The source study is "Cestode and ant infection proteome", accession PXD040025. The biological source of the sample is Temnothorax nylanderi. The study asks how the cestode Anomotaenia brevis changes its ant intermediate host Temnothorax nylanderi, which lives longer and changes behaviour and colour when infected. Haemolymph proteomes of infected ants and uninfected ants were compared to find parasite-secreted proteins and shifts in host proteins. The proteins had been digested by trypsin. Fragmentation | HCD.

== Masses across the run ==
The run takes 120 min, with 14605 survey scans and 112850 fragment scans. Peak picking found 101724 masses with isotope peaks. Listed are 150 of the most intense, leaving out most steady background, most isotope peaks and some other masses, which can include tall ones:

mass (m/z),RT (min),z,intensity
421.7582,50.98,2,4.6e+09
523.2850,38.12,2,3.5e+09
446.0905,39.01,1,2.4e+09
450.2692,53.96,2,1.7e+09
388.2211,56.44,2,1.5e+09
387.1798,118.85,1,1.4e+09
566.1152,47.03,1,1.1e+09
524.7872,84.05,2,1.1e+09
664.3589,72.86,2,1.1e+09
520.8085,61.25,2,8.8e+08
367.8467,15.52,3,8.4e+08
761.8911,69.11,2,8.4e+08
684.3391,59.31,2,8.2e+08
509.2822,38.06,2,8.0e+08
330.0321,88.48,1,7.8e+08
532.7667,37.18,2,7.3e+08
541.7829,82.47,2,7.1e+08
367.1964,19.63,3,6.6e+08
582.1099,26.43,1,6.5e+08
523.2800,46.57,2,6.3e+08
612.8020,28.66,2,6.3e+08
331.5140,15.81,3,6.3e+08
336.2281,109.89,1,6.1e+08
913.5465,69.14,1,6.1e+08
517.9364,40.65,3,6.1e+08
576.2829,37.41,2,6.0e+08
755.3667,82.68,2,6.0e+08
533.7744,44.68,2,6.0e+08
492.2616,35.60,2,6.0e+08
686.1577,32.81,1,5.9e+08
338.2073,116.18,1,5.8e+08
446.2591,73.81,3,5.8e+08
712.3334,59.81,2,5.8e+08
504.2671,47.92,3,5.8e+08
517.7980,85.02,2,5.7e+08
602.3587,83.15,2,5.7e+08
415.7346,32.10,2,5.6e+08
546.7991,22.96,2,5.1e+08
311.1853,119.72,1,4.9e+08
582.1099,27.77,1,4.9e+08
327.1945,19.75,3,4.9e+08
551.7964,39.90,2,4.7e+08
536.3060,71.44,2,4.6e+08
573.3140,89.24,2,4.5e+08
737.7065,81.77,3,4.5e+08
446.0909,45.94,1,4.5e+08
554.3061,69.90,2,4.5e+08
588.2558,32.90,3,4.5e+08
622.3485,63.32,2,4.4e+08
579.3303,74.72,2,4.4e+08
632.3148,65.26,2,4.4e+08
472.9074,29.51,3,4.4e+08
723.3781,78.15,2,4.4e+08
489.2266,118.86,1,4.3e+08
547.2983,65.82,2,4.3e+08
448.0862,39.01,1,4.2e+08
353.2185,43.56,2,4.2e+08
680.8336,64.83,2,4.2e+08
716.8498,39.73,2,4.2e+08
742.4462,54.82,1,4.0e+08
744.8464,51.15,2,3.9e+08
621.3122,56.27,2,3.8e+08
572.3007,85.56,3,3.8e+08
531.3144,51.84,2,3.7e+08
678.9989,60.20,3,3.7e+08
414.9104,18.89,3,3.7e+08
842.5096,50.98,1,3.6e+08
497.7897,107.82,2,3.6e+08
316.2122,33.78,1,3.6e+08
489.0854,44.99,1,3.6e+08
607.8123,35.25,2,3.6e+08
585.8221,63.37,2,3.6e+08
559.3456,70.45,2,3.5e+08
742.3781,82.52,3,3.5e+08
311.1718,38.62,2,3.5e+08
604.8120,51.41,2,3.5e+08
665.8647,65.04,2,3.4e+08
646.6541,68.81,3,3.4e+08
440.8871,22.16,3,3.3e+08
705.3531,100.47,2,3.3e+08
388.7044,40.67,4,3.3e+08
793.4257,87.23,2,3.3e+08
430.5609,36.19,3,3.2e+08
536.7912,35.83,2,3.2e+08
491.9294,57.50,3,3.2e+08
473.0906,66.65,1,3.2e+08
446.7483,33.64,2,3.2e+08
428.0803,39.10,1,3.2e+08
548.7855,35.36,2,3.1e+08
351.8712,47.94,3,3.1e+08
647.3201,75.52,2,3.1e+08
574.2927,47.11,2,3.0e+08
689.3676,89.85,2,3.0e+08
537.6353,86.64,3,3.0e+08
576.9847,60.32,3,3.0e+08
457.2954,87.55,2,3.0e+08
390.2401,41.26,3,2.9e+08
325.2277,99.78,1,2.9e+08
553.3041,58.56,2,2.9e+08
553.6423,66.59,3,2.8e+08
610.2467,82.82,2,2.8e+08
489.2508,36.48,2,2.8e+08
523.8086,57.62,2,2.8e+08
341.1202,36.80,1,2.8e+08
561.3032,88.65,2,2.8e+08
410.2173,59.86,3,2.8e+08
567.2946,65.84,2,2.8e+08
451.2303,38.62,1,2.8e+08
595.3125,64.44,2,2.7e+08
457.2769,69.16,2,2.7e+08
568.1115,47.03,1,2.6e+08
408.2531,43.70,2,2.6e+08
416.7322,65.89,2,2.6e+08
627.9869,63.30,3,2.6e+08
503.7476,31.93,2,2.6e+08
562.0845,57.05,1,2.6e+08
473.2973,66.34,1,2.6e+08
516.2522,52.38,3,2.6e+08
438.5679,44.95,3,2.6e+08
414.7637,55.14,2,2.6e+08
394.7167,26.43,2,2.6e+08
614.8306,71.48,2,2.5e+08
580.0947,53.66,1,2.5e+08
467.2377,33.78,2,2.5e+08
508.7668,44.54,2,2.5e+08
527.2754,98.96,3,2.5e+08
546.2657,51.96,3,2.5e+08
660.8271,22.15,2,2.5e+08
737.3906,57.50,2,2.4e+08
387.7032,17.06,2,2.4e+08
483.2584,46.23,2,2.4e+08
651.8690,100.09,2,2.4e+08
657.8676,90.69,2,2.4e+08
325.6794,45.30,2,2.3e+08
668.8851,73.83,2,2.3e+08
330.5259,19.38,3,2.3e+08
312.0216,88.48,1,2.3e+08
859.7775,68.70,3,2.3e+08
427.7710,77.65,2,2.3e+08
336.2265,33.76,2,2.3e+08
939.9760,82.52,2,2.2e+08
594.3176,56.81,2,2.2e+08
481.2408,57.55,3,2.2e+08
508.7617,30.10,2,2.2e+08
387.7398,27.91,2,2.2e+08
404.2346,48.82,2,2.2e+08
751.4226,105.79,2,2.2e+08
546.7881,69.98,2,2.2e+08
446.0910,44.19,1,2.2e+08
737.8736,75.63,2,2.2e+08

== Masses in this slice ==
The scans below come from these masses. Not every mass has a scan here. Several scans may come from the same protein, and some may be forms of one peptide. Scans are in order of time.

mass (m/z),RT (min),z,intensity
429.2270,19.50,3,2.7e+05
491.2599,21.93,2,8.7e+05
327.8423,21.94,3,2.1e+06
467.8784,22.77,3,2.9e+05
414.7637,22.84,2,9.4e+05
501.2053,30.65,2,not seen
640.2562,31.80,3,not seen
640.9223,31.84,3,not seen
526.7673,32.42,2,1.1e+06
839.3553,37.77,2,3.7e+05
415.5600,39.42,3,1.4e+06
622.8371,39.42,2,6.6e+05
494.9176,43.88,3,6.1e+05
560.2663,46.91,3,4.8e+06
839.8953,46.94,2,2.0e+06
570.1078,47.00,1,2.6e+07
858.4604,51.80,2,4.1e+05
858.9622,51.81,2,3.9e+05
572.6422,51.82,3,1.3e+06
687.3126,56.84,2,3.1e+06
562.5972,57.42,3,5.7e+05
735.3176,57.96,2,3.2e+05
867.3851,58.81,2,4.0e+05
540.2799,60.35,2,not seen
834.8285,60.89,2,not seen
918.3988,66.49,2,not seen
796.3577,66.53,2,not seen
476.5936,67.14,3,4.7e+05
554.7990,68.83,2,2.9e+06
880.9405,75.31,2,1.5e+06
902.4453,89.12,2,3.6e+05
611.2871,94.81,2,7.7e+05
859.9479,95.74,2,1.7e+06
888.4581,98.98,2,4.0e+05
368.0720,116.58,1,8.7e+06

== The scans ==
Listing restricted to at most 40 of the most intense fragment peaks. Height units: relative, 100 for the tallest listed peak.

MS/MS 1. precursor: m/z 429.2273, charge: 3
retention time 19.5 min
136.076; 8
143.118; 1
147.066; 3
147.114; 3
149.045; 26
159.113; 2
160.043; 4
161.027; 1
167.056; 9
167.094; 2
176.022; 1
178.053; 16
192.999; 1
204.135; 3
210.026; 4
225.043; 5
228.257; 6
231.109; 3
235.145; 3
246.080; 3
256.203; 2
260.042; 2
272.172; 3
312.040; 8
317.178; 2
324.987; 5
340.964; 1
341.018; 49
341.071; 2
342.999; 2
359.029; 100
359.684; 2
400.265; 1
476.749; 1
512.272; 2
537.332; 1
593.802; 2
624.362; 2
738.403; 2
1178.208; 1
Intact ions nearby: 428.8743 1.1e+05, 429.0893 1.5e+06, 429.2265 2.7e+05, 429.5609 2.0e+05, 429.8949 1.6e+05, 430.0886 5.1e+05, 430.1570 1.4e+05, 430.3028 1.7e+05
Candidate sequences:
- VYADVNSHKPR, 90%
Source protein: Casein kinase II subunit alpha (LOC112460118, A0A6J1QIH2, Temnothorax curvispinosus)
Annotation: {"y2": 272.172, "y3": 400.265, "y4": 537.332, "y5": 624.362, "y6": 738.403, "y8^2": 476.749, "y9^2": 512.272, "y10^2": 593.802, "a2": 235.145, "Imm-Y": 136.076}

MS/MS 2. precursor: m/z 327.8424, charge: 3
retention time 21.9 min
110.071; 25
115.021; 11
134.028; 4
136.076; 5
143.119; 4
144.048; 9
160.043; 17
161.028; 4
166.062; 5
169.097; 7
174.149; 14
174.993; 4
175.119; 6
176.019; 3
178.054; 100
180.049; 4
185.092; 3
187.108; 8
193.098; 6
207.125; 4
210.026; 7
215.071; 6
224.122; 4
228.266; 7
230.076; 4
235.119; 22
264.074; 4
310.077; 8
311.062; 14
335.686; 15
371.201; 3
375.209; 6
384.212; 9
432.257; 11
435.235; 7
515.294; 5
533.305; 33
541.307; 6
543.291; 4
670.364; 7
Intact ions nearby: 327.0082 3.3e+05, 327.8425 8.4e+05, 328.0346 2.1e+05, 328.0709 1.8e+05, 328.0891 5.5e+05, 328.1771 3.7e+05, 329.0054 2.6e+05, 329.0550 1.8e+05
Candidate sequences:
- VDPHTGISR, 99%
Source protein: RNA-binding protein squid-like isoform X1 (LOC112451790, A0A6J1PDS6, Temnothorax curvispinosus)
Annotation: {"y1": 175.119, "y4": 432.257, "y5": 533.305, "y6": 670.364, "y6^2": 335.686, "y7^2": 384.212, "y5-H2O": 515.294, "y7-H2O^2": 375.209, "a2": 187.108, "Imm-H": 110.071}

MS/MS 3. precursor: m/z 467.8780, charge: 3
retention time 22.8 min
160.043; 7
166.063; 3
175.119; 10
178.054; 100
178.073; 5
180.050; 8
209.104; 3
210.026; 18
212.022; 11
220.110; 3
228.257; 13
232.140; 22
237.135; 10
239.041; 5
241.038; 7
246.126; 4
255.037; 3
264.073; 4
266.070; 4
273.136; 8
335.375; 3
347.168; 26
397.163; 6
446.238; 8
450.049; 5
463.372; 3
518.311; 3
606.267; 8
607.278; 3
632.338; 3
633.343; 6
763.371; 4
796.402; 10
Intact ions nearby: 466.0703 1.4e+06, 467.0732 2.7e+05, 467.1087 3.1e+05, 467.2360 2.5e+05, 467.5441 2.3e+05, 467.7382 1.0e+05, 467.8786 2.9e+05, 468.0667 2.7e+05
Candidate sequences:
- VHC(+57.02)INGNC(+57.02)VDGR via the M+1 peak, 98%
Source protein: Fibrillin-2-like isoform X1 (LOC112454133, A0A6J1PN78, Temnothorax curvispinosus)
Annotation: {"y1": 175.119, "y2": 232.140, "y3": 347.168, "y4": 446.238, "y5": 606.267, "b2": 237.135, "b3": 397.163}

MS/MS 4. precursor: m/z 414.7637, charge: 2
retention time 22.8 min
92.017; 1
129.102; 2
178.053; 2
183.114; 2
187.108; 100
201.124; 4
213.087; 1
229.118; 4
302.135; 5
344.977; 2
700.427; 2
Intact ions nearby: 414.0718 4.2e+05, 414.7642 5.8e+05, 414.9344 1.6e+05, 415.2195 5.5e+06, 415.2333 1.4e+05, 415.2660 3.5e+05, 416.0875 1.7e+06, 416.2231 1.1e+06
Candidate sequences:
- KPLTIEK, 60%
Source protein: 60S ribosomal protein L6 (LOC112454703, A0A6J1PRW4, Temnothorax curvispinosus), if the peptide is right
Annotation: {"y6": 700.427, "y1-H2O": 129.102}

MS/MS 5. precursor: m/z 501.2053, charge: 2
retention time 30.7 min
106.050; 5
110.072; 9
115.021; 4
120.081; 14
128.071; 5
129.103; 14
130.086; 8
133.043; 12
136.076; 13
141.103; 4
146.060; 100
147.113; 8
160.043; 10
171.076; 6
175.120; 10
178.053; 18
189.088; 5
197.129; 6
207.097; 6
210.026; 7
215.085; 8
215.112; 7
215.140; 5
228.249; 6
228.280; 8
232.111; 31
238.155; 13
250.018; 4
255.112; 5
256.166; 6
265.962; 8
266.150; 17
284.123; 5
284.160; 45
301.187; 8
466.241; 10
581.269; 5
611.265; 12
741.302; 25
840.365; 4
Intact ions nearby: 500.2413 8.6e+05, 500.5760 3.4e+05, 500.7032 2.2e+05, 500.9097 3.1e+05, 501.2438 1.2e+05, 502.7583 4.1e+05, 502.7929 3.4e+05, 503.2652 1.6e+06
Candidate sequences:
- C(+57.02)VC(+57.02)DSGFR via the M+1 peak, 90%
Source protein: Fibrillin-2-like isoform X1 (LOC112454133, A0A6J1PN78, Temnothorax curvispinosus)
Annotation: {"y1": 175.120, "y4": 466.241, "y5": 581.269, "y6": 741.302, "y7": 840.365, "a1": 133.043, "a2": 232.111, "Imm-F": 120.081}

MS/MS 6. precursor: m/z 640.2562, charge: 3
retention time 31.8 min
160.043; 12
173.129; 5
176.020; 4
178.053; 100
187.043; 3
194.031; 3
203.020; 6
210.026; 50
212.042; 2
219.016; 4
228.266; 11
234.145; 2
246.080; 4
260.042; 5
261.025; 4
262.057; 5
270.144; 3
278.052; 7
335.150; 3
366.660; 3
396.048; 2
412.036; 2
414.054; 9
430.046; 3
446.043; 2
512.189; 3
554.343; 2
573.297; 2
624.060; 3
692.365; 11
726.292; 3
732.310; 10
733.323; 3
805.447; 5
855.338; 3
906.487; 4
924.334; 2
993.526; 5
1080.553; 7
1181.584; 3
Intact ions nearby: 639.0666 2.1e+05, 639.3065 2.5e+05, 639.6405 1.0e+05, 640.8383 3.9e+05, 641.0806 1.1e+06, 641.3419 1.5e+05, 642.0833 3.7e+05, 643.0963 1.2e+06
Candidate sequences:
- HC(+57.02)VDVDEC(+57.02)ATPANDC(+57.02)R, 90%
Source protein: Fibrillin-2-like isoform X1 (LOC112454133, A0A6J1PN78, Temnothorax curvispinosus)
Annotation: {"y2": 335.150, "y6": 732.310, "y6^2": 366.660, "b4": 512.189, "b6": 726.292, "b7": 855.338}

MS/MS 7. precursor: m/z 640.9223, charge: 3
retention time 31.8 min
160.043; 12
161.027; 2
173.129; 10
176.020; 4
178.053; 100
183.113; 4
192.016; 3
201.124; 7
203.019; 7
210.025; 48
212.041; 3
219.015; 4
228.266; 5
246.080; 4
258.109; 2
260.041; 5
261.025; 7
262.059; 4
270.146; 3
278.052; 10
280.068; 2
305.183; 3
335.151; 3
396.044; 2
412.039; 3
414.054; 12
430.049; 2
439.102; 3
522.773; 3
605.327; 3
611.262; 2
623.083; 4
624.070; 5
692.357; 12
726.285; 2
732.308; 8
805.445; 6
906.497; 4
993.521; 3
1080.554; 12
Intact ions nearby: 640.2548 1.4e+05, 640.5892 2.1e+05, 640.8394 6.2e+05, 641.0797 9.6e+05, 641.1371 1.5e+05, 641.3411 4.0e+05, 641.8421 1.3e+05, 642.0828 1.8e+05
Candidate sequences:
- HC(+57.02)VDVDEC(+57.02)ATPANDC(+57.02)R via the M+2 peak, 50%
Source protein: Fibrillin-2-like isoform X1 (LOC112454133, A0A6J1PN78, Temnothorax curvispinosus), if the peptide is right
Annotation: {"y2": 335.151, "y6": 732.308, "b5": 611.262, "b6": 726.285}

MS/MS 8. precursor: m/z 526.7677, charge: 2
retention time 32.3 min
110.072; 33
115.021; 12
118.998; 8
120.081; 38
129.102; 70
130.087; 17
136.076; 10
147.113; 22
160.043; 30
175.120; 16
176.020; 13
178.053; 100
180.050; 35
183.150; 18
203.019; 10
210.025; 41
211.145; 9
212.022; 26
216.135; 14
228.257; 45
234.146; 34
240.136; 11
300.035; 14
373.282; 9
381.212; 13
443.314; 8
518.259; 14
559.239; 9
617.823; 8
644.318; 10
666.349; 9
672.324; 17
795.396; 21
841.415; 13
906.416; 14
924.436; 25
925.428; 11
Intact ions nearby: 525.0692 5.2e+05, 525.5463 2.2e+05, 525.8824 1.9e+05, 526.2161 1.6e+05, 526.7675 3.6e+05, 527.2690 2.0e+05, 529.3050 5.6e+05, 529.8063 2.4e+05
Candidate sequences:
- KEEGDIFSK, 99%
Source protein: 60S ribosomal protein L6 (LOC112454703, A0A6J1PRW4, Temnothorax curvispinosus)
Annotation: {"y1": 147.113, "y2": 234.146, "y3": 381.212, "y6": 666.349, "y7": 795.396, "y8": 924.436, "b5": 559.239, "b6": 672.324, "y1-H2O": 129.102, "y1-NH3": 130.087, "y2-H2O": 216.135, "b2-H2O": 240.136, "precursor-NH3^2": 518.259, "Imm-F": 120.081}

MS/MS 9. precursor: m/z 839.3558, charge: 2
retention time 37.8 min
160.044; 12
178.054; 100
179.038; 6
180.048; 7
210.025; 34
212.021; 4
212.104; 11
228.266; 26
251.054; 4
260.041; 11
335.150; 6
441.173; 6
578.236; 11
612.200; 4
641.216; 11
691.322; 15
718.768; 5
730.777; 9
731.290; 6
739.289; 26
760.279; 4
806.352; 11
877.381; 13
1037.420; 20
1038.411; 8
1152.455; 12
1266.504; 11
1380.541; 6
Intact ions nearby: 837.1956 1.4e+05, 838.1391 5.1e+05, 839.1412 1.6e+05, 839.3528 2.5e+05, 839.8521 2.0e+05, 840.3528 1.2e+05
Candidate sequences:
- LSPNNDC(+57.02)ADINEC(+57.02)R, 99%
Source protein: Fibrillin-2-like isoform X1 (LOC112454133, A0A6J1PN78, Temnothorax curvispinosus)
Annotation: {"y2": 335.150, "y4": 578.236, "y5": 691.322, "y6": 806.352, "y7": 877.381, "y8": 1037.420, "y9": 1152.455, "y10": 1266.504, "y11": 1380.541, "y12^2": 739.289, "y12-NH3^2": 730.777, "internal-PNND": 441.173}

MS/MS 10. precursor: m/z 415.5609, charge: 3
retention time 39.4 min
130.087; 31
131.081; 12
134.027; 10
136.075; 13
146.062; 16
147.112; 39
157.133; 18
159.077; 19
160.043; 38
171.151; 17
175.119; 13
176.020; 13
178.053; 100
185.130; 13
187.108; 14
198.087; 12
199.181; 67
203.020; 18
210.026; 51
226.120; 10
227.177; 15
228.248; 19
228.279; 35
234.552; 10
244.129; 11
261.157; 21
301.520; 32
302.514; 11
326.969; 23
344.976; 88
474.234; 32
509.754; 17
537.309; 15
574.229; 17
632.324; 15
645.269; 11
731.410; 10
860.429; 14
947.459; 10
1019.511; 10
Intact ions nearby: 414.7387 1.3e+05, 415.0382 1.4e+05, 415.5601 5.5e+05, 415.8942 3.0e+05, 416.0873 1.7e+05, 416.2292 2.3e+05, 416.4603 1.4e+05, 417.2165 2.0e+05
Candidate sequences:
- LLASGEHYINK, 99%
Source protein: RNA-binding protein squid-like isoform X1 (LOC112451790, A0A6J1PDS6, Temnothorax curvispinosus)
Annotation: {"y1": 147.112, "y2": 261.157, "y2^2": 131.081, "y4": 537.309, "y7": 860.429, "y8": 947.459, "y8^2": 474.234, "y9^2": 509.754, "b2": 227.177, "y1-NH3": 130.087, "y2-NH3": 244.129, "a2": 199.181, "Imm-Y": 136.075}

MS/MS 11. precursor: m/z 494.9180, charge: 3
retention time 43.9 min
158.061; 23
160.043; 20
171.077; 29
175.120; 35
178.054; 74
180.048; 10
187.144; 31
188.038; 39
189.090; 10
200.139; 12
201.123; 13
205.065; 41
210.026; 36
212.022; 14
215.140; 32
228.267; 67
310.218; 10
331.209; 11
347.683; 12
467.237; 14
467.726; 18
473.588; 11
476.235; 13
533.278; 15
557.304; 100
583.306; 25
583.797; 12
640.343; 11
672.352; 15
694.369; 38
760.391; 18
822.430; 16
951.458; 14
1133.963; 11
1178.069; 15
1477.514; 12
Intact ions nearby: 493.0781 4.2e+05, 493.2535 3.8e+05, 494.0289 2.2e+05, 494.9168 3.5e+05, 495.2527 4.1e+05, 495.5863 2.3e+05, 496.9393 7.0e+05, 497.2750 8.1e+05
Candidate sequences:
- GM(+15.99)LTLEQHPEGVR, 99%
Source protein: superoxide dismutase (LOC112452438, A0A6J1PG80, Temnothorax curvispinosus)
Annotation: {"y1": 175.120, "y3": 331.209, "y5": 557.304, "y6": 694.369, "y6^2": 347.683, "y7": 822.430, "y8": 951.458, "y8^2": 476.235, "y10^2": 583.306, "b2": 205.065, "y8-H2O^2": 467.237, "y8-NH3^2": 467.726, "precursor-CH4SO^3": 473.588}

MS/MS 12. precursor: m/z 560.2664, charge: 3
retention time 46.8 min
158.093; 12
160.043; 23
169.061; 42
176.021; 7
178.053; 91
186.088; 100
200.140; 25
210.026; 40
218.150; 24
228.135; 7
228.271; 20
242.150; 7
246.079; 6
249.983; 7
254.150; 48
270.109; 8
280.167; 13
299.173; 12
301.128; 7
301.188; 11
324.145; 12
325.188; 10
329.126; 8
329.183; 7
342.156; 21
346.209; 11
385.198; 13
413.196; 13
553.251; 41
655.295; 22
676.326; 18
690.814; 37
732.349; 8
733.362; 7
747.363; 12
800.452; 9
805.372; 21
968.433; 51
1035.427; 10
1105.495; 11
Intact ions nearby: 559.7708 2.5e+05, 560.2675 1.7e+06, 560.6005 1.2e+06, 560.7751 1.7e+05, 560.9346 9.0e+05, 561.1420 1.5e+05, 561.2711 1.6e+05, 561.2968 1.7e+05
Candidate sequences:
- ANIAGFHYESNEQAK, 99%
Source protein: glutathione transferase (LOC112454028, A0A6J1PPF2, Temnothorax curvispinosus)
Annotation: {"y2": 218.150, "y3": 346.209, "y6": 676.326, "y7": 805.372, "y8": 968.433, "y9": 1105.495, "y9^2": 553.251, "y11^2": 655.295, "y12^2": 690.814, "y13^2": 747.363, "b2": 186.088, "b3": 299.173, "y2-H2O": 200.140, "y3-NH3": 329.183, "b2-NH3": 169.061, "a2": 158.093, "internal-NI": 228.135, "internal-IAG": 242.150, "internal-HY": 301.128, "internal-GFH": 342.156, "internal-AGFH": 413.196}

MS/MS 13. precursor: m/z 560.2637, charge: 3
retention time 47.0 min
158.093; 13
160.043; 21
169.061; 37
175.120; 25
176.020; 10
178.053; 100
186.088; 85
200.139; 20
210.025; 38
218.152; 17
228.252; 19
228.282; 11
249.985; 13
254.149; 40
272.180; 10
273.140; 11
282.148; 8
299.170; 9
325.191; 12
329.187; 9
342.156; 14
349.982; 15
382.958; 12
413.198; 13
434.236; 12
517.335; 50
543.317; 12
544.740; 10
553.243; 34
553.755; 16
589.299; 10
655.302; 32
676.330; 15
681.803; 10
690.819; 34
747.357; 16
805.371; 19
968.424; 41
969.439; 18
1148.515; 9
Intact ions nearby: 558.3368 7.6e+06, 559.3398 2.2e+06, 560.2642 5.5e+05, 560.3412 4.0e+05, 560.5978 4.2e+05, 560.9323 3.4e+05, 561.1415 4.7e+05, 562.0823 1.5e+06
The same precursor as scan 12 and at about the same time. The peaks in common include scan 12's y2, y6, y7, y8, y9^2, y11^2, y12^2 and y13^2.
Candidate sequences:
- ANIAGFHYESNEQAK, 90%
Source protein: glutathione transferase (LOC112454028, A0A6J1PPF2, Temnothorax curvispinosus)
Annotation: {"y2": 218.152, "y5": 589.299, "y6": 676.330, "y7": 805.371, "y8": 968.424, "y9^2": 553.243, "y11^2": 655.302, "y12^2": 690.819, "y13^2": 747.357, "b2": 186.088, "b3": 299.170, "y2-H2O": 200.139, "y3-NH3": 329.187, "y9-NH3^2": 544.740, "y12-H2O^2": 681.803, "b2-NH3": 169.061, "b3-NH3": 282.148, "a2": 158.093, "internal-GFH": 342.156, "internal-AGFH": 413.198}

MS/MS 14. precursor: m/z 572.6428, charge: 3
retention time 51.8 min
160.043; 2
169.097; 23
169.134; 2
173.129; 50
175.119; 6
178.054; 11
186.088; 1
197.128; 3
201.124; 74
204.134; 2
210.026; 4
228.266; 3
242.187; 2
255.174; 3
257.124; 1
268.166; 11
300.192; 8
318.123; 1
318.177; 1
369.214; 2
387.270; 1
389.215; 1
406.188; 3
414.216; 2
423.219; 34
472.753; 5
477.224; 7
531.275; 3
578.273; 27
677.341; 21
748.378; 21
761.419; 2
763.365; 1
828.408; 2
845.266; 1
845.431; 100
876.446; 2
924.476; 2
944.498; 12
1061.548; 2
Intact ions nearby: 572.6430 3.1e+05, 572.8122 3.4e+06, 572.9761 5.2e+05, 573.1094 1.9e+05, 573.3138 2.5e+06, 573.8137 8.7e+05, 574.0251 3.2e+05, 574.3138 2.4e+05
Candidate sequences:
- AGQTVVVHYTGTLANGK, 90%
Source protein: peptidylprolyl isomerase (LOC112451787, A0A6J1PD16, Temnothorax curvispinosus)
Annotation: {"y2": 204.134, "y3": 318.177, "y4": 389.215, "y8": 761.419, "y9": 924.476, "y10": 1061.548, "y10^2": 531.275, "b3": 257.124, "b15-NH3^2": 748.378}

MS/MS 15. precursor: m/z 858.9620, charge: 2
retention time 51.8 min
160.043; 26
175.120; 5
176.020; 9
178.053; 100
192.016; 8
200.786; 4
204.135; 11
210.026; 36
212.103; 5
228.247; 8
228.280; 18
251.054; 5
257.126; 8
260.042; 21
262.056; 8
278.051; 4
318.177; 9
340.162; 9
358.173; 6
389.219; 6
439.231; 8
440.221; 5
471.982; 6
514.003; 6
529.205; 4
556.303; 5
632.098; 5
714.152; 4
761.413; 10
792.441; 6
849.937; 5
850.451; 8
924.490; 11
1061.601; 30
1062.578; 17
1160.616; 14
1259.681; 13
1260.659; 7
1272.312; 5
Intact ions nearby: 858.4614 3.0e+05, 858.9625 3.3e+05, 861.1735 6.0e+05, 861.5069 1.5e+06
Candidate sequences:
- AGQTVVVHYTGTLANGK via the M+1 peak, 99%
Source protein: peptidylprolyl isomerase (LOC112451787, A0A6J1PD16, Temnothorax curvispinosus)
Annotation: {"y2": 204.135, "y3": 318.177, "y4": 389.219, "y8": 761.413, "y9": 924.490, "y11": 1160.616, "y12": 1259.681, "b3": 257.126, "b4": 358.173, "b6": 556.303, "b8": 792.441, "b4-H2O": 340.162, "b5-H2O": 439.231, "b5-NH3": 440.221, "precursor-NH3^2": 849.937}

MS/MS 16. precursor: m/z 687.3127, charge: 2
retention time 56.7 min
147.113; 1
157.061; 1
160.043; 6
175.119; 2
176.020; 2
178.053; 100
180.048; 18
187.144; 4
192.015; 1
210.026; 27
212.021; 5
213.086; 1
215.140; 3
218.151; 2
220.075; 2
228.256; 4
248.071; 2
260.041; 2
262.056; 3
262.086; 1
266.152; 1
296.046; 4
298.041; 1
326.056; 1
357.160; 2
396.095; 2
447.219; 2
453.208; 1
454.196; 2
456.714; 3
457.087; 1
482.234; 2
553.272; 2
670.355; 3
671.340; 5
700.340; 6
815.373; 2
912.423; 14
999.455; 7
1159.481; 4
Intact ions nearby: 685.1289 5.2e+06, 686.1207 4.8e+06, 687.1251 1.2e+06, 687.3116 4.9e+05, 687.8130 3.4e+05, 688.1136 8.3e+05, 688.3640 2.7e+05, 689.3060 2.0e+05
Candidate sequences:
- LTC(+57.02)SPDFAYGSR, 99%
Source protein: peptidylprolyl isomerase (LOC112451787, A0A6J1PD16, Temnothorax curvispinosus)
Annotation: {"y1": 175.119, "y4": 482.234, "y5": 553.272, "y6": 700.340, "y7": 815.373, "y8": 912.423, "y8^2": 456.714, "y9": 999.455, "y10": 1159.481, "b2": 215.140, "b3-H2O": 357.160, "a2": 187.144}

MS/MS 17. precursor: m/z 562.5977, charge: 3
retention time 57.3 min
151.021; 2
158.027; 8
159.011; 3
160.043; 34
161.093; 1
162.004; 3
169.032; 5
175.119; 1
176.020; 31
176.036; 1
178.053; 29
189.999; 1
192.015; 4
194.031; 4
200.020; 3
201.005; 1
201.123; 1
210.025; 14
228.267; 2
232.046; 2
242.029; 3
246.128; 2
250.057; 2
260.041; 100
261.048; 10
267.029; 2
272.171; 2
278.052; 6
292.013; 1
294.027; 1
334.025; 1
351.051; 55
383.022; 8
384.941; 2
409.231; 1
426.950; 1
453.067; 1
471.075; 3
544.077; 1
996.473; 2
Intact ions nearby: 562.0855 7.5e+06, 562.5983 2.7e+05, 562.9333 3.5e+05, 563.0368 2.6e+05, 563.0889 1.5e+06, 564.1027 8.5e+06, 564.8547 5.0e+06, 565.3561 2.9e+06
Candidate sequences:
- TSC(+57.02)IDINEC(+57.02)ALHPR, 90%
Source protein: Fibrillin-2-like isoform X1 (LOC112454133, A0A6J1PN78, Temnothorax curvispinosus)
Annotation: {"y1": 175.119, "y2": 272.171, "y3": 409.231, "y8": 996.473, "a2": 161.093}

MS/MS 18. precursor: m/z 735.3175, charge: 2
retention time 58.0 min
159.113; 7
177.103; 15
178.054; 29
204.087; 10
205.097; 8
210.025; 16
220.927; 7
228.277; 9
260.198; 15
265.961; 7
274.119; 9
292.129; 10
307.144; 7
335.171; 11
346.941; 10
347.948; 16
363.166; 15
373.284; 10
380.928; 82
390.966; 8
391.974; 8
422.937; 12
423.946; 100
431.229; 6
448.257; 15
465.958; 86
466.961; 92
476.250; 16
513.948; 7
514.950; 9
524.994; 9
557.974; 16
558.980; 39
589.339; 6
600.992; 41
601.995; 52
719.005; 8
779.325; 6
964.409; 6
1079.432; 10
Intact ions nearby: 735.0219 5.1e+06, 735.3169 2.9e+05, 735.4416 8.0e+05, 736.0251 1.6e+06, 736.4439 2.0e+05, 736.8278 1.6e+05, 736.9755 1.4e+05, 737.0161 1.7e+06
Candidate sequences:
- GFSVDGQDIDEC(+57.02)K, 90%
Source protein: Fibrillin-2-like isoform X1 (LOC112454133, A0A6J1PN78, Temnothorax curvispinosus)
Annotation: {"y2": 307.144, "y6": 779.325, "y8": 964.409, "y9": 1079.432, "b2": 205.097, "b3": 292.129, "b3-H2O": 274.119, "a2": 177.103}

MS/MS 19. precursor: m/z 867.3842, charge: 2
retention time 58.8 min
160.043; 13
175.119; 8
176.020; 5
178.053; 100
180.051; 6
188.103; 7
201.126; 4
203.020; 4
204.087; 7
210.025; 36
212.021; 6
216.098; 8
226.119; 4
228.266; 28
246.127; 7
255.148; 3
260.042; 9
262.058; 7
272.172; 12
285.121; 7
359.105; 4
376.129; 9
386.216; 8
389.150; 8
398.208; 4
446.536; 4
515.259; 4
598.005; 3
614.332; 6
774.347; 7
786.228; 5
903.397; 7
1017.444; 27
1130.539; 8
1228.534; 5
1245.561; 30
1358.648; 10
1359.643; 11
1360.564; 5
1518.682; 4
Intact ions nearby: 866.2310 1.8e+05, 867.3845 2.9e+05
Candidate sequences:
- NTC(+57.02)IDINEC(+57.02)VENPR, 99%
Source protein: Fibrillin-2-like isoform X1 (LOC112454133, A0A6J1PN78, Temnothorax curvispinosus)
Annotation: {"y1": 175.119, "y2": 272.172, "y3": 386.216, "y4": 515.259, "y5": 614.332, "y6": 774.347, "y7": 903.397, "y8": 1017.444, "y9": 1130.539, "y10": 1245.561, "y11": 1358.648, "y12": 1518.682, "b2": 216.098, "b3": 376.129, "y2-NH3": 255.148, "y10-NH3": 1228.534, "b3-NH3": 359.105, "a2": 188.103, "internal-C(+57.02)ID": 389.150, "y11 isotope": 1359.643}

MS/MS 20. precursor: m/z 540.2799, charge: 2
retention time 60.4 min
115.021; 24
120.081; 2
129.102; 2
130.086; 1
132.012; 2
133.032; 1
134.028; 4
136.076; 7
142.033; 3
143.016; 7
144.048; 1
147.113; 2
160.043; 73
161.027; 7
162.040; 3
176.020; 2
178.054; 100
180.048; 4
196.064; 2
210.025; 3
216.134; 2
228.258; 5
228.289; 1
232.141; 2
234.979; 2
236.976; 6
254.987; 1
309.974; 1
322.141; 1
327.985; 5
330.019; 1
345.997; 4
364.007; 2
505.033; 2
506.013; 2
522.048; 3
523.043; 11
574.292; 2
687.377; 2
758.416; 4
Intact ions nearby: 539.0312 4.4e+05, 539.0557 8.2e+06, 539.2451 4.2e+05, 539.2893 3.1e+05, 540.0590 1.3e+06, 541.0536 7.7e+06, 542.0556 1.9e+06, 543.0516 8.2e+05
Candidate sequences:
- TGYALNLDGR, 90%
Source protein: Fibrillin-2-like isoform X1 (LOC112454133, A0A6J1PN78, Temnothorax curvispinosus)
Annotation: {"y2": 232.141, "y5": 574.292, "y6": 687.377, "y7": 758.416, "b3": 322.141, "Imm-Y": 136.076}

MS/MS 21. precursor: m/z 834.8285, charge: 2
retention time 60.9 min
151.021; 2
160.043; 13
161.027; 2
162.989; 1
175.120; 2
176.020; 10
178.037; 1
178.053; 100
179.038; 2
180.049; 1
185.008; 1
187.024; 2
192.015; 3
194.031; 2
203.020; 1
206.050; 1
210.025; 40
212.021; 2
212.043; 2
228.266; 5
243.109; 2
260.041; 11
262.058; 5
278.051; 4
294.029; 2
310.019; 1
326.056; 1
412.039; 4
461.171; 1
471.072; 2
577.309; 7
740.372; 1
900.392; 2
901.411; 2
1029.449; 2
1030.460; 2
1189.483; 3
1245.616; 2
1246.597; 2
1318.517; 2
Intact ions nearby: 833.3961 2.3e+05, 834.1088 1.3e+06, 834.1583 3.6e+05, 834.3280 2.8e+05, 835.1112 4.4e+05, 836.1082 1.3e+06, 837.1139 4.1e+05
Candidate sequences:
- EGYEC(+57.02)EC(+57.02)YPGFTR via the M+1 peak, 90%
Source protein: Fibrillin-2-like isoform X1 (LOC112454133, A0A6J1PN78, Temnothorax curvispinosus)
Annotation: {"y1": 175.120, "y5": 577.309, "y6": 740.372, "y7": 900.392, "y8": 1029.449, "y9": 1189.483, "y10": 1318.517, "b4-H2O": 461.171, "y8 isotope": 1030.460}

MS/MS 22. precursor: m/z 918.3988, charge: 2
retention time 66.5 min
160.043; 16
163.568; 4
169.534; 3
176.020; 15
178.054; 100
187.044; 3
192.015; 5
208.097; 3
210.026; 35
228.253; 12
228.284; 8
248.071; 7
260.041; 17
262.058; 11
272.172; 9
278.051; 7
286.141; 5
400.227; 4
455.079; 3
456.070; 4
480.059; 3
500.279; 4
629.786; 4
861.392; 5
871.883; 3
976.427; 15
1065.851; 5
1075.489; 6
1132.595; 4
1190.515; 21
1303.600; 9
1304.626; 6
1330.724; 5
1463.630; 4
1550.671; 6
Candidate sequences:
- DGISC(+57.02)IDVDEC(+57.02)ATQPR, 99%
Source protein: Fibrillin-2-like isoform X1 (LOC112454133, A0A6J1PN78, Temnothorax curvispinosus)
Annotation: {"y2": 272.172, "y7": 861.392, "y8": 976.427, "y9": 1075.489, "y10": 1190.515, "y11": 1303.600, "y12": 1463.630, "y13": 1550.671, "b3": 286.141}

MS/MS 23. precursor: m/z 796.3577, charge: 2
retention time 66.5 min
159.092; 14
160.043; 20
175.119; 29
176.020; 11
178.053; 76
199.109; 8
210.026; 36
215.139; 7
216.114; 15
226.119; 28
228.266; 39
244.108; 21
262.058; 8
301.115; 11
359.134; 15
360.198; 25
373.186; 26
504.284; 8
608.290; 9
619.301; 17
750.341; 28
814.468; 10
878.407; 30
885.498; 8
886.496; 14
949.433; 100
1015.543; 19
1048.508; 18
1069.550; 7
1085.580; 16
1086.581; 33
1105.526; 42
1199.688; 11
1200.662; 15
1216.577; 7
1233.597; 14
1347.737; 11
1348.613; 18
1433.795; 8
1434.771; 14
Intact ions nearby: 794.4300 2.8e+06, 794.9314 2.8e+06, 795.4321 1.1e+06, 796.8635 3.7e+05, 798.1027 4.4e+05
Candidate sequences:
- GWDQGVAQMC(+57.02)VGQR, 99%
Source protein: peptidylprolyl isomerase (LOC112451787, A0A6J1PD16, Temnothorax curvispinosus)
Annotation: {"y1": 175.119, "y3": 360.198, "y5": 619.301, "y6": 750.341, "y7": 878.407, "y8": 949.433, "y9": 1048.508, "y10": 1105.526, "y11": 1233.597, "y12": 1348.613, "b2": 244.108, "b3": 359.134, "y11-NH3": 1216.577, "a2": 216.114, "internal-DQG": 301.115, "Imm-W": 159.092}

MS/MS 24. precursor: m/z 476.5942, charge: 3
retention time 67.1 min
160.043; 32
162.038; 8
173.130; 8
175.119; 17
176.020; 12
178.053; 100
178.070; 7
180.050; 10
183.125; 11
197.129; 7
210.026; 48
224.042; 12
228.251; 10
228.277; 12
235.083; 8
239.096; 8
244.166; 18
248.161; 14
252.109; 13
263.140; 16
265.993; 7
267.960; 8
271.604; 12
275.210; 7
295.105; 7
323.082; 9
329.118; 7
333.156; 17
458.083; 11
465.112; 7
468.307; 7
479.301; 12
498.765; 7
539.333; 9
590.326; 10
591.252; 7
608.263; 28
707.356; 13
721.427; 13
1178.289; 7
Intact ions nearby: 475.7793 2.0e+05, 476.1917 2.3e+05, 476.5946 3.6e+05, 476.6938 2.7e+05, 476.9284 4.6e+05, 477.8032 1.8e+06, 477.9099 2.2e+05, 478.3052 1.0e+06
Candidate sequences:
- NHLQDVLEGFKK, 85%
Annotation: {"y2": 275.210, "y4": 479.301, "y6": 721.427, "b2": 252.109, "b6": 707.356, "y5-H2O": 590.326, "b2-NH3": 235.083, "b5-NH3": 591.252}

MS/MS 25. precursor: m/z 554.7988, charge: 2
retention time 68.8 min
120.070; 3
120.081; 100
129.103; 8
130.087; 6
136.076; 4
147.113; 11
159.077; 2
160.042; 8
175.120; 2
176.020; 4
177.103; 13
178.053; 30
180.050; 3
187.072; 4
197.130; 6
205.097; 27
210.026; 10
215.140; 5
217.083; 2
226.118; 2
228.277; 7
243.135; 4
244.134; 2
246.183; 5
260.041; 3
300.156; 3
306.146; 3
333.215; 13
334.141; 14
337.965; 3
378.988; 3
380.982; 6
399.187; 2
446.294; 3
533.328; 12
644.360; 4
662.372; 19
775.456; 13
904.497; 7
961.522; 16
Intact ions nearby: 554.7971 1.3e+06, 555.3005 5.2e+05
Candidate sequences:
- FGEIESISVK, 99%
Source protein: RNA-binding protein squid-like isoform X1 (LOC112451790, A0A6J1PDS6, Temnothorax curvispinosus)
Annotation: {"y1": 147.113, "y2": 246.183, "y3": 333.215, "y4": 446.294, "y5": 533.328, "y6": 662.372, "y7": 775.456, "y8": 904.497, "y9": 961.522, "b2": 205.097, "b3": 334.141, "y1-H2O": 129.103, "y1-NH3": 130.087, "y6-H2O": 644.360, "a2": 177.103, "a3": 306.146, "internal-GE-CO": 159.077, "internal-GE": 187.072, "internal-EI-CO": 215.140, "internal-ES": 217.083, "internal-EI": 243.135, "internal-GEI": 300.156, "Imm-F": 120.081}

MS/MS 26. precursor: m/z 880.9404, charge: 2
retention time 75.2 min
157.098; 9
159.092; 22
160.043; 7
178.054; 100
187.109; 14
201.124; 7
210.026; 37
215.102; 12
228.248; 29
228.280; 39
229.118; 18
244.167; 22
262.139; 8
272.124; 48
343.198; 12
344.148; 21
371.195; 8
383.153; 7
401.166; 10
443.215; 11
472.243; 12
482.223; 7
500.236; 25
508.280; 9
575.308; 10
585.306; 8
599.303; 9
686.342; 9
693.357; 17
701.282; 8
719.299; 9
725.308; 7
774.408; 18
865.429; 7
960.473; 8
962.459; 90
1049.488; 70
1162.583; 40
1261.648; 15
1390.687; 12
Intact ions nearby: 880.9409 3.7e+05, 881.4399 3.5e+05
Candidate sequences:
- GVDVEVLSPGDGQTYPK, 99%
Source protein: peptidylprolyl isomerase (LOC112451787, A0A6J1PD16, Temnothorax curvispinosus)
Annotation: {"y2": 244.167, "y4": 508.280, "y6": 693.357, "y9": 962.459, "y10": 1049.488, "y11": 1162.583, "y12": 1261.648, "y13": 1390.687, "b2": 157.098, "b3": 272.124, "b4": 371.195, "b5": 500.236, "b6": 599.303, "b5-H2O": 482.223, "a4": 343.198, "a5": 472.243, "internal-VD-CO": 187.109, "internal-LS": 201.124, "internal-VD": 215.102, "internal-VE": 229.118, "internal-DVE": 344.148, "internal-VDVE": 443.215}

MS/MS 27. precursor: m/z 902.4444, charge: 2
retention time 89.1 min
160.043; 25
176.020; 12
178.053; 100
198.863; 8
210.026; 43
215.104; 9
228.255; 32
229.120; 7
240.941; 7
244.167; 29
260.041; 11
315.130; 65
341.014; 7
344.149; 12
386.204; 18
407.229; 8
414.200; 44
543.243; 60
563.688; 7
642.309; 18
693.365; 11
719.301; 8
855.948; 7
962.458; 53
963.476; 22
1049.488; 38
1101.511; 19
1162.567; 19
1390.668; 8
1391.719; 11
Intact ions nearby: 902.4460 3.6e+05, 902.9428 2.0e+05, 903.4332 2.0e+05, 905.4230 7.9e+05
Compared with scan 26, this peptide measures about 43.01 Da heavier. The peaks in common include scan 26's y2, y6, y9, y10, y11 and y13. Shifted by that mass: that scan's b3 to 315.130, b4 to 414.200, b5 to 543.243, b6 to 642.309.
Candidate sequences:
- (+43.01)-GVDVEVLSPGDGQTYPK, 90%
Source protein: peptidylprolyl isomerase (LOC112451787, A0A6J1PD16, Temnothorax curvispinosus)
Annotation: {"y2": 244.167, "y3": 407.229, "y6": 693.365, "y9": 962.458, "y10": 1049.488, "y11": 1162.567, "y13": 1390.668, "b3": 315.130, "b4": 414.200, "b5": 543.243, "b6": 642.309, "a4": 386.204, "internal-VD": 215.104, "internal-VE": 229.120}

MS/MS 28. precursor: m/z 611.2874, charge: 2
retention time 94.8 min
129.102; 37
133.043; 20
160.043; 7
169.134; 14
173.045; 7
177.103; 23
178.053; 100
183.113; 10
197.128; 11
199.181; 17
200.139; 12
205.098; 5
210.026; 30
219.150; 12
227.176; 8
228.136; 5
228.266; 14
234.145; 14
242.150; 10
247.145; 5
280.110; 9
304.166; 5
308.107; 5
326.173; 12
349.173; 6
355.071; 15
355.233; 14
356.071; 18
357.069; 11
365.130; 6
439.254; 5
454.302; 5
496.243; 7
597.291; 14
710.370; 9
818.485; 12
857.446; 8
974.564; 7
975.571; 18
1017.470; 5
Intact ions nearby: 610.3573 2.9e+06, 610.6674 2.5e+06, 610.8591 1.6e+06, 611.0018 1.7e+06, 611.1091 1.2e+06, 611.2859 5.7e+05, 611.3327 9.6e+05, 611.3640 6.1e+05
Candidate sequences:
- GFC(+57.02)FITFDSK, 99%
Source protein: RNA-binding protein squid-like isoform X1 (LOC112451790, A0A6J1PDS6, Temnothorax curvispinosus)
Annotation: {"y2": 234.145, "y3": 349.173, "y4": 496.243, "y5": 597.291, "y6": 710.370, "y7": 857.446, "y8": 1017.470, "b2": 205.098, "b3": 365.130, "y1-H2O": 129.102, "a2": 177.103, "Imm-C(cam)": 133.043}

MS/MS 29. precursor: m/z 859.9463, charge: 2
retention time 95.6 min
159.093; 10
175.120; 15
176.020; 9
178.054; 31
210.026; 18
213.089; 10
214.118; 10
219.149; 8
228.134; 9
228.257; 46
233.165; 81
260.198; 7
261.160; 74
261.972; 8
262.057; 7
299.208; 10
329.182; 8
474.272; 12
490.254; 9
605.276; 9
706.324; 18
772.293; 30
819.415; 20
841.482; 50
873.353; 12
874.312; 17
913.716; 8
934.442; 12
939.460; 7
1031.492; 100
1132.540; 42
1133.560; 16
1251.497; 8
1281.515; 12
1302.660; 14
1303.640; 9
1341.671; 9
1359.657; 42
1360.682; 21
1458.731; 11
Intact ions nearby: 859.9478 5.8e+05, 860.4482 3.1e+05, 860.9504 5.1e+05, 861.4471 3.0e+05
Candidate sequences:
- IFVGGLTPDITDDDIK, 99%
Source protein: RNA-binding protein squid-like isoform X1 (LOC112451790, A0A6J1PDS6, Temnothorax curvispinosus)
Annotation: {"y2": 260.198, "y4": 490.254, "y5": 605.276, "y6": 706.324, "y7": 819.415, "y8": 934.442, "y9": 1031.492, "y10": 1132.540, "y12": 1302.660, "y13": 1359.657, "y14": 1458.731, "b2": 261.160, "b5": 474.272, "y13-H2O": 1341.671, "a2": 233.165, "internal-PD": 213.089, "internal-VGG": 214.118, "internal-GGL": 228.134, "internal-GGLT": 329.182}

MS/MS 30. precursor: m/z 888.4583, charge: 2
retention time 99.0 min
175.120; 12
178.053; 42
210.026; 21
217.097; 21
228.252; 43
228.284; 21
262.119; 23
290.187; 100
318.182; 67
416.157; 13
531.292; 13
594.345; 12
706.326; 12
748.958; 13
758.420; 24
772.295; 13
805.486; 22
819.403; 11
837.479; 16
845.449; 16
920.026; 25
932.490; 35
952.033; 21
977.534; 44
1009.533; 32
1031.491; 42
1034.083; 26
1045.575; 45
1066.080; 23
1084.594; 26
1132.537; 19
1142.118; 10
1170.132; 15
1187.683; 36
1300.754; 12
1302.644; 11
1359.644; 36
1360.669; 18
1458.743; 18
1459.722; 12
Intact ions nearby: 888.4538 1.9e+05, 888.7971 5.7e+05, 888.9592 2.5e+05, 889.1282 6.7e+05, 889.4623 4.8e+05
Relative to scan 29, this peptide measures about 57.02 Da heavier. The peaks in common include scan 29's y6, y7, y9, y10, y12 and y14. Moved by the same mass: that scan's b2 to 318.182, b5 to 531.292.
Candidate sequences:
- (+57.02)-IFVGGLTPDITDDDIK, 65%
Source protein: RNA-binding protein squid-like isoform X1 (LOC112451790, A0A6J1PDS6, Temnothorax curvispinosus), if the peptide is right
Annotation: {"y6": 706.326, "y7": 819.403, "y9": 1031.491, "y10": 1132.537, "y12": 1302.644, "y14": 1458.743, "b2": 318.182, "b5": 531.292, "a2": 290.187}

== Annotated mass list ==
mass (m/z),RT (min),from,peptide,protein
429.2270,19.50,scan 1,VYADVNSHKPR,Casein kinase II subunit alpha (A0A6J1QIH2)
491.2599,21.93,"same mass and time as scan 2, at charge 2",VDPHTGISR,RNA-binding protein squid-like isoform X1 (A0A6J1PDS6)
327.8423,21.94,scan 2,VDPHTGISR,RNA-binding protein squid-like isoform X1 (A0A6J1PDS6)
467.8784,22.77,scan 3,VHC(+57.02)INGNC(+57.02)VDGR via the M+1 peak,Fibrillin-2-like isoform X1 (A0A6J1PN78)
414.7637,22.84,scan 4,KPLTIEK (uncertain),"60S ribosomal protein L6 (A0A6J1PRW4), if the peptide is right"
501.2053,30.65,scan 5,C(+57.02)VC(+57.02)DSGFR via the M+1 peak,Fibrillin-2-like isoform X1 (A0A6J1PN78)
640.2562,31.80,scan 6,HC(+57.02)VDVDEC(+57.02)ATPANDC(+57.02)R,Fibrillin-2-like isoform X1 (A0A6J1PN78)
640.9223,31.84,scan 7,HC(+57.02)VDVDEC(+57.02)ATPANDC(+57.02)R via the M+2 peak (only a guess),"Fibrillin-2-like isoform X1 (A0A6J1PN78), if the peptide is right"
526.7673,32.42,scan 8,KEEGDIFSK,60S ribosomal protein L6 (A0A6J1PRW4)
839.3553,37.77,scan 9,LSPNNDC(+57.02)ADINEC(+57.02)R,Fibrillin-2-like isoform X1 (A0A6J1PN78)
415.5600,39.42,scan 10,LLASGEHYINK,RNA-binding protein squid-like isoform X1 (A0A6J1PDS6)
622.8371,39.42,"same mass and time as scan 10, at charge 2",LLASGEHYINK,RNA-binding protein squid-like isoform X1 (A0A6J1PDS6)
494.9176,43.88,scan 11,GM(+15.99)LTLEQHPEGVR,superoxide dismutase (A0A6J1PG80)
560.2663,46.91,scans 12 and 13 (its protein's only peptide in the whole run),ANIAGFHYESNEQAK,glutathione transferase (A0A6J1PPF2) (rests on one peptide)
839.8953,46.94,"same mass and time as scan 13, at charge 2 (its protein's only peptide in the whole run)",ANIAGFHYESNEQAK,glutathione transferase (A0A6J1PPF2) (rests on one peptide)
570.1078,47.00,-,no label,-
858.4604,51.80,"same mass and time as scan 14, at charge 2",AGQTVVVHYTGTLANGK,peptidylprolyl isomerase (A0A6J1PD16)
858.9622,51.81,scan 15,AGQTVVVHYTGTLANGK via the M+1 peak,peptidylprolyl isomerase (A0A6J1PD16)
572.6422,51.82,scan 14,AGQTVVVHYTGTLANGK,peptidylprolyl isomerase (A0A6J1PD16)
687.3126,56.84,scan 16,LTC(+57.02)SPDFAYGSR,peptidylprolyl isomerase (A0A6J1PD16)
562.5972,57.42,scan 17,TSC(+57.02)IDINEC(+57.02)ALHPR,Fibrillin-2-like isoform X1 (A0A6J1PN78)
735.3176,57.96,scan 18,GFSVDGQDIDEC(+57.02)K,Fibrillin-2-like isoform X1 (A0A6J1PN78)
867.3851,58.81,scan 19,NTC(+57.02)IDINEC(+57.02)VENPR,Fibrillin-2-like isoform X1 (A0A6J1PN78)
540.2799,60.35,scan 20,TGYALNLDGR,Fibrillin-2-like isoform X1 (A0A6J1PN78)
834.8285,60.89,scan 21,EGYEC(+57.02)EC(+57.02)YPGFTR via the M+1 peak,Fibrillin-2-like isoform X1 (A0A6J1PN78)
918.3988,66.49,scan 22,DGISC(+57.02)IDVDEC(+57.02)ATQPR,Fibrillin-2-like isoform X1 (A0A6J1PN78)
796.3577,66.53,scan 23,GWDQGVAQMC(+57.02)VGQR,peptidylprolyl isomerase (A0A6J1PD16)
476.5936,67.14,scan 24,NHLQDVLEGFKK,-
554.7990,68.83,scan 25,FGEIESISVK,RNA-binding protein squid-like isoform X1 (A0A6J1PDS6)
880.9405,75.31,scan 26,GVDVEVLSPGDGQTYPK,peptidylprolyl isomerase (A0A6J1PD16)
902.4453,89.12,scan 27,(+43.01)-GVDVEVLSPGDGQTYPK,peptidylprolyl isomerase (A0A6J1PD16)
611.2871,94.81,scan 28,GFC(+57.02)FITFDSK,RNA-binding protein squid-like isoform X1 (A0A6J1PDS6)
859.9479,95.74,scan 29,IFVGGLTPDITDDDIK,RNA-binding protein squid-like isoform X1 (A0A6J1PDS6)
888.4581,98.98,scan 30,(+57.02)-IFVGGLTPDITDDDIK (uncertain),"RNA-binding protein squid-like isoform X1 (A0A6J1PDS6), if the peptide is right"
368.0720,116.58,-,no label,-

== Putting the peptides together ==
- Scans 2, 10, 25, 28 and 29: 5 peptides of RNA-binding protein squid-like isoform X1 (LOC112451790, A0A6J1PDS6, Temnothorax curvispinosus). These scans cover residues 87-105, 121-131, 148-163 and 188-197 of its 298 residues. Scan 30 may belong here too.
- Scans 3, 5, 6, 9, 17, 18, 19, 20, 21 and 22: 10 peptides of Fibrillin-2-like isoform X1 (LOC112454133, A0A6J1PN78, Temnothorax curvispinosus). These scans cover residues 130-141, 422-434, 519-532, 589-596, 1215-1224, 1264-1279, 1636-1649, 1914-1927, 2239-2254 and 2386-2398 of its 2860 residues. Scan 7 may belong here too.
- Scans 14, 15, 16, 23, 26 and 27: 4 peptides of peptidylprolyl isomerase (LOC112451787, A0A6J1PD16, Temnothorax curvispinosus). These scans cover residues 2-35, 59-72 and 75-86 of its 109 residues.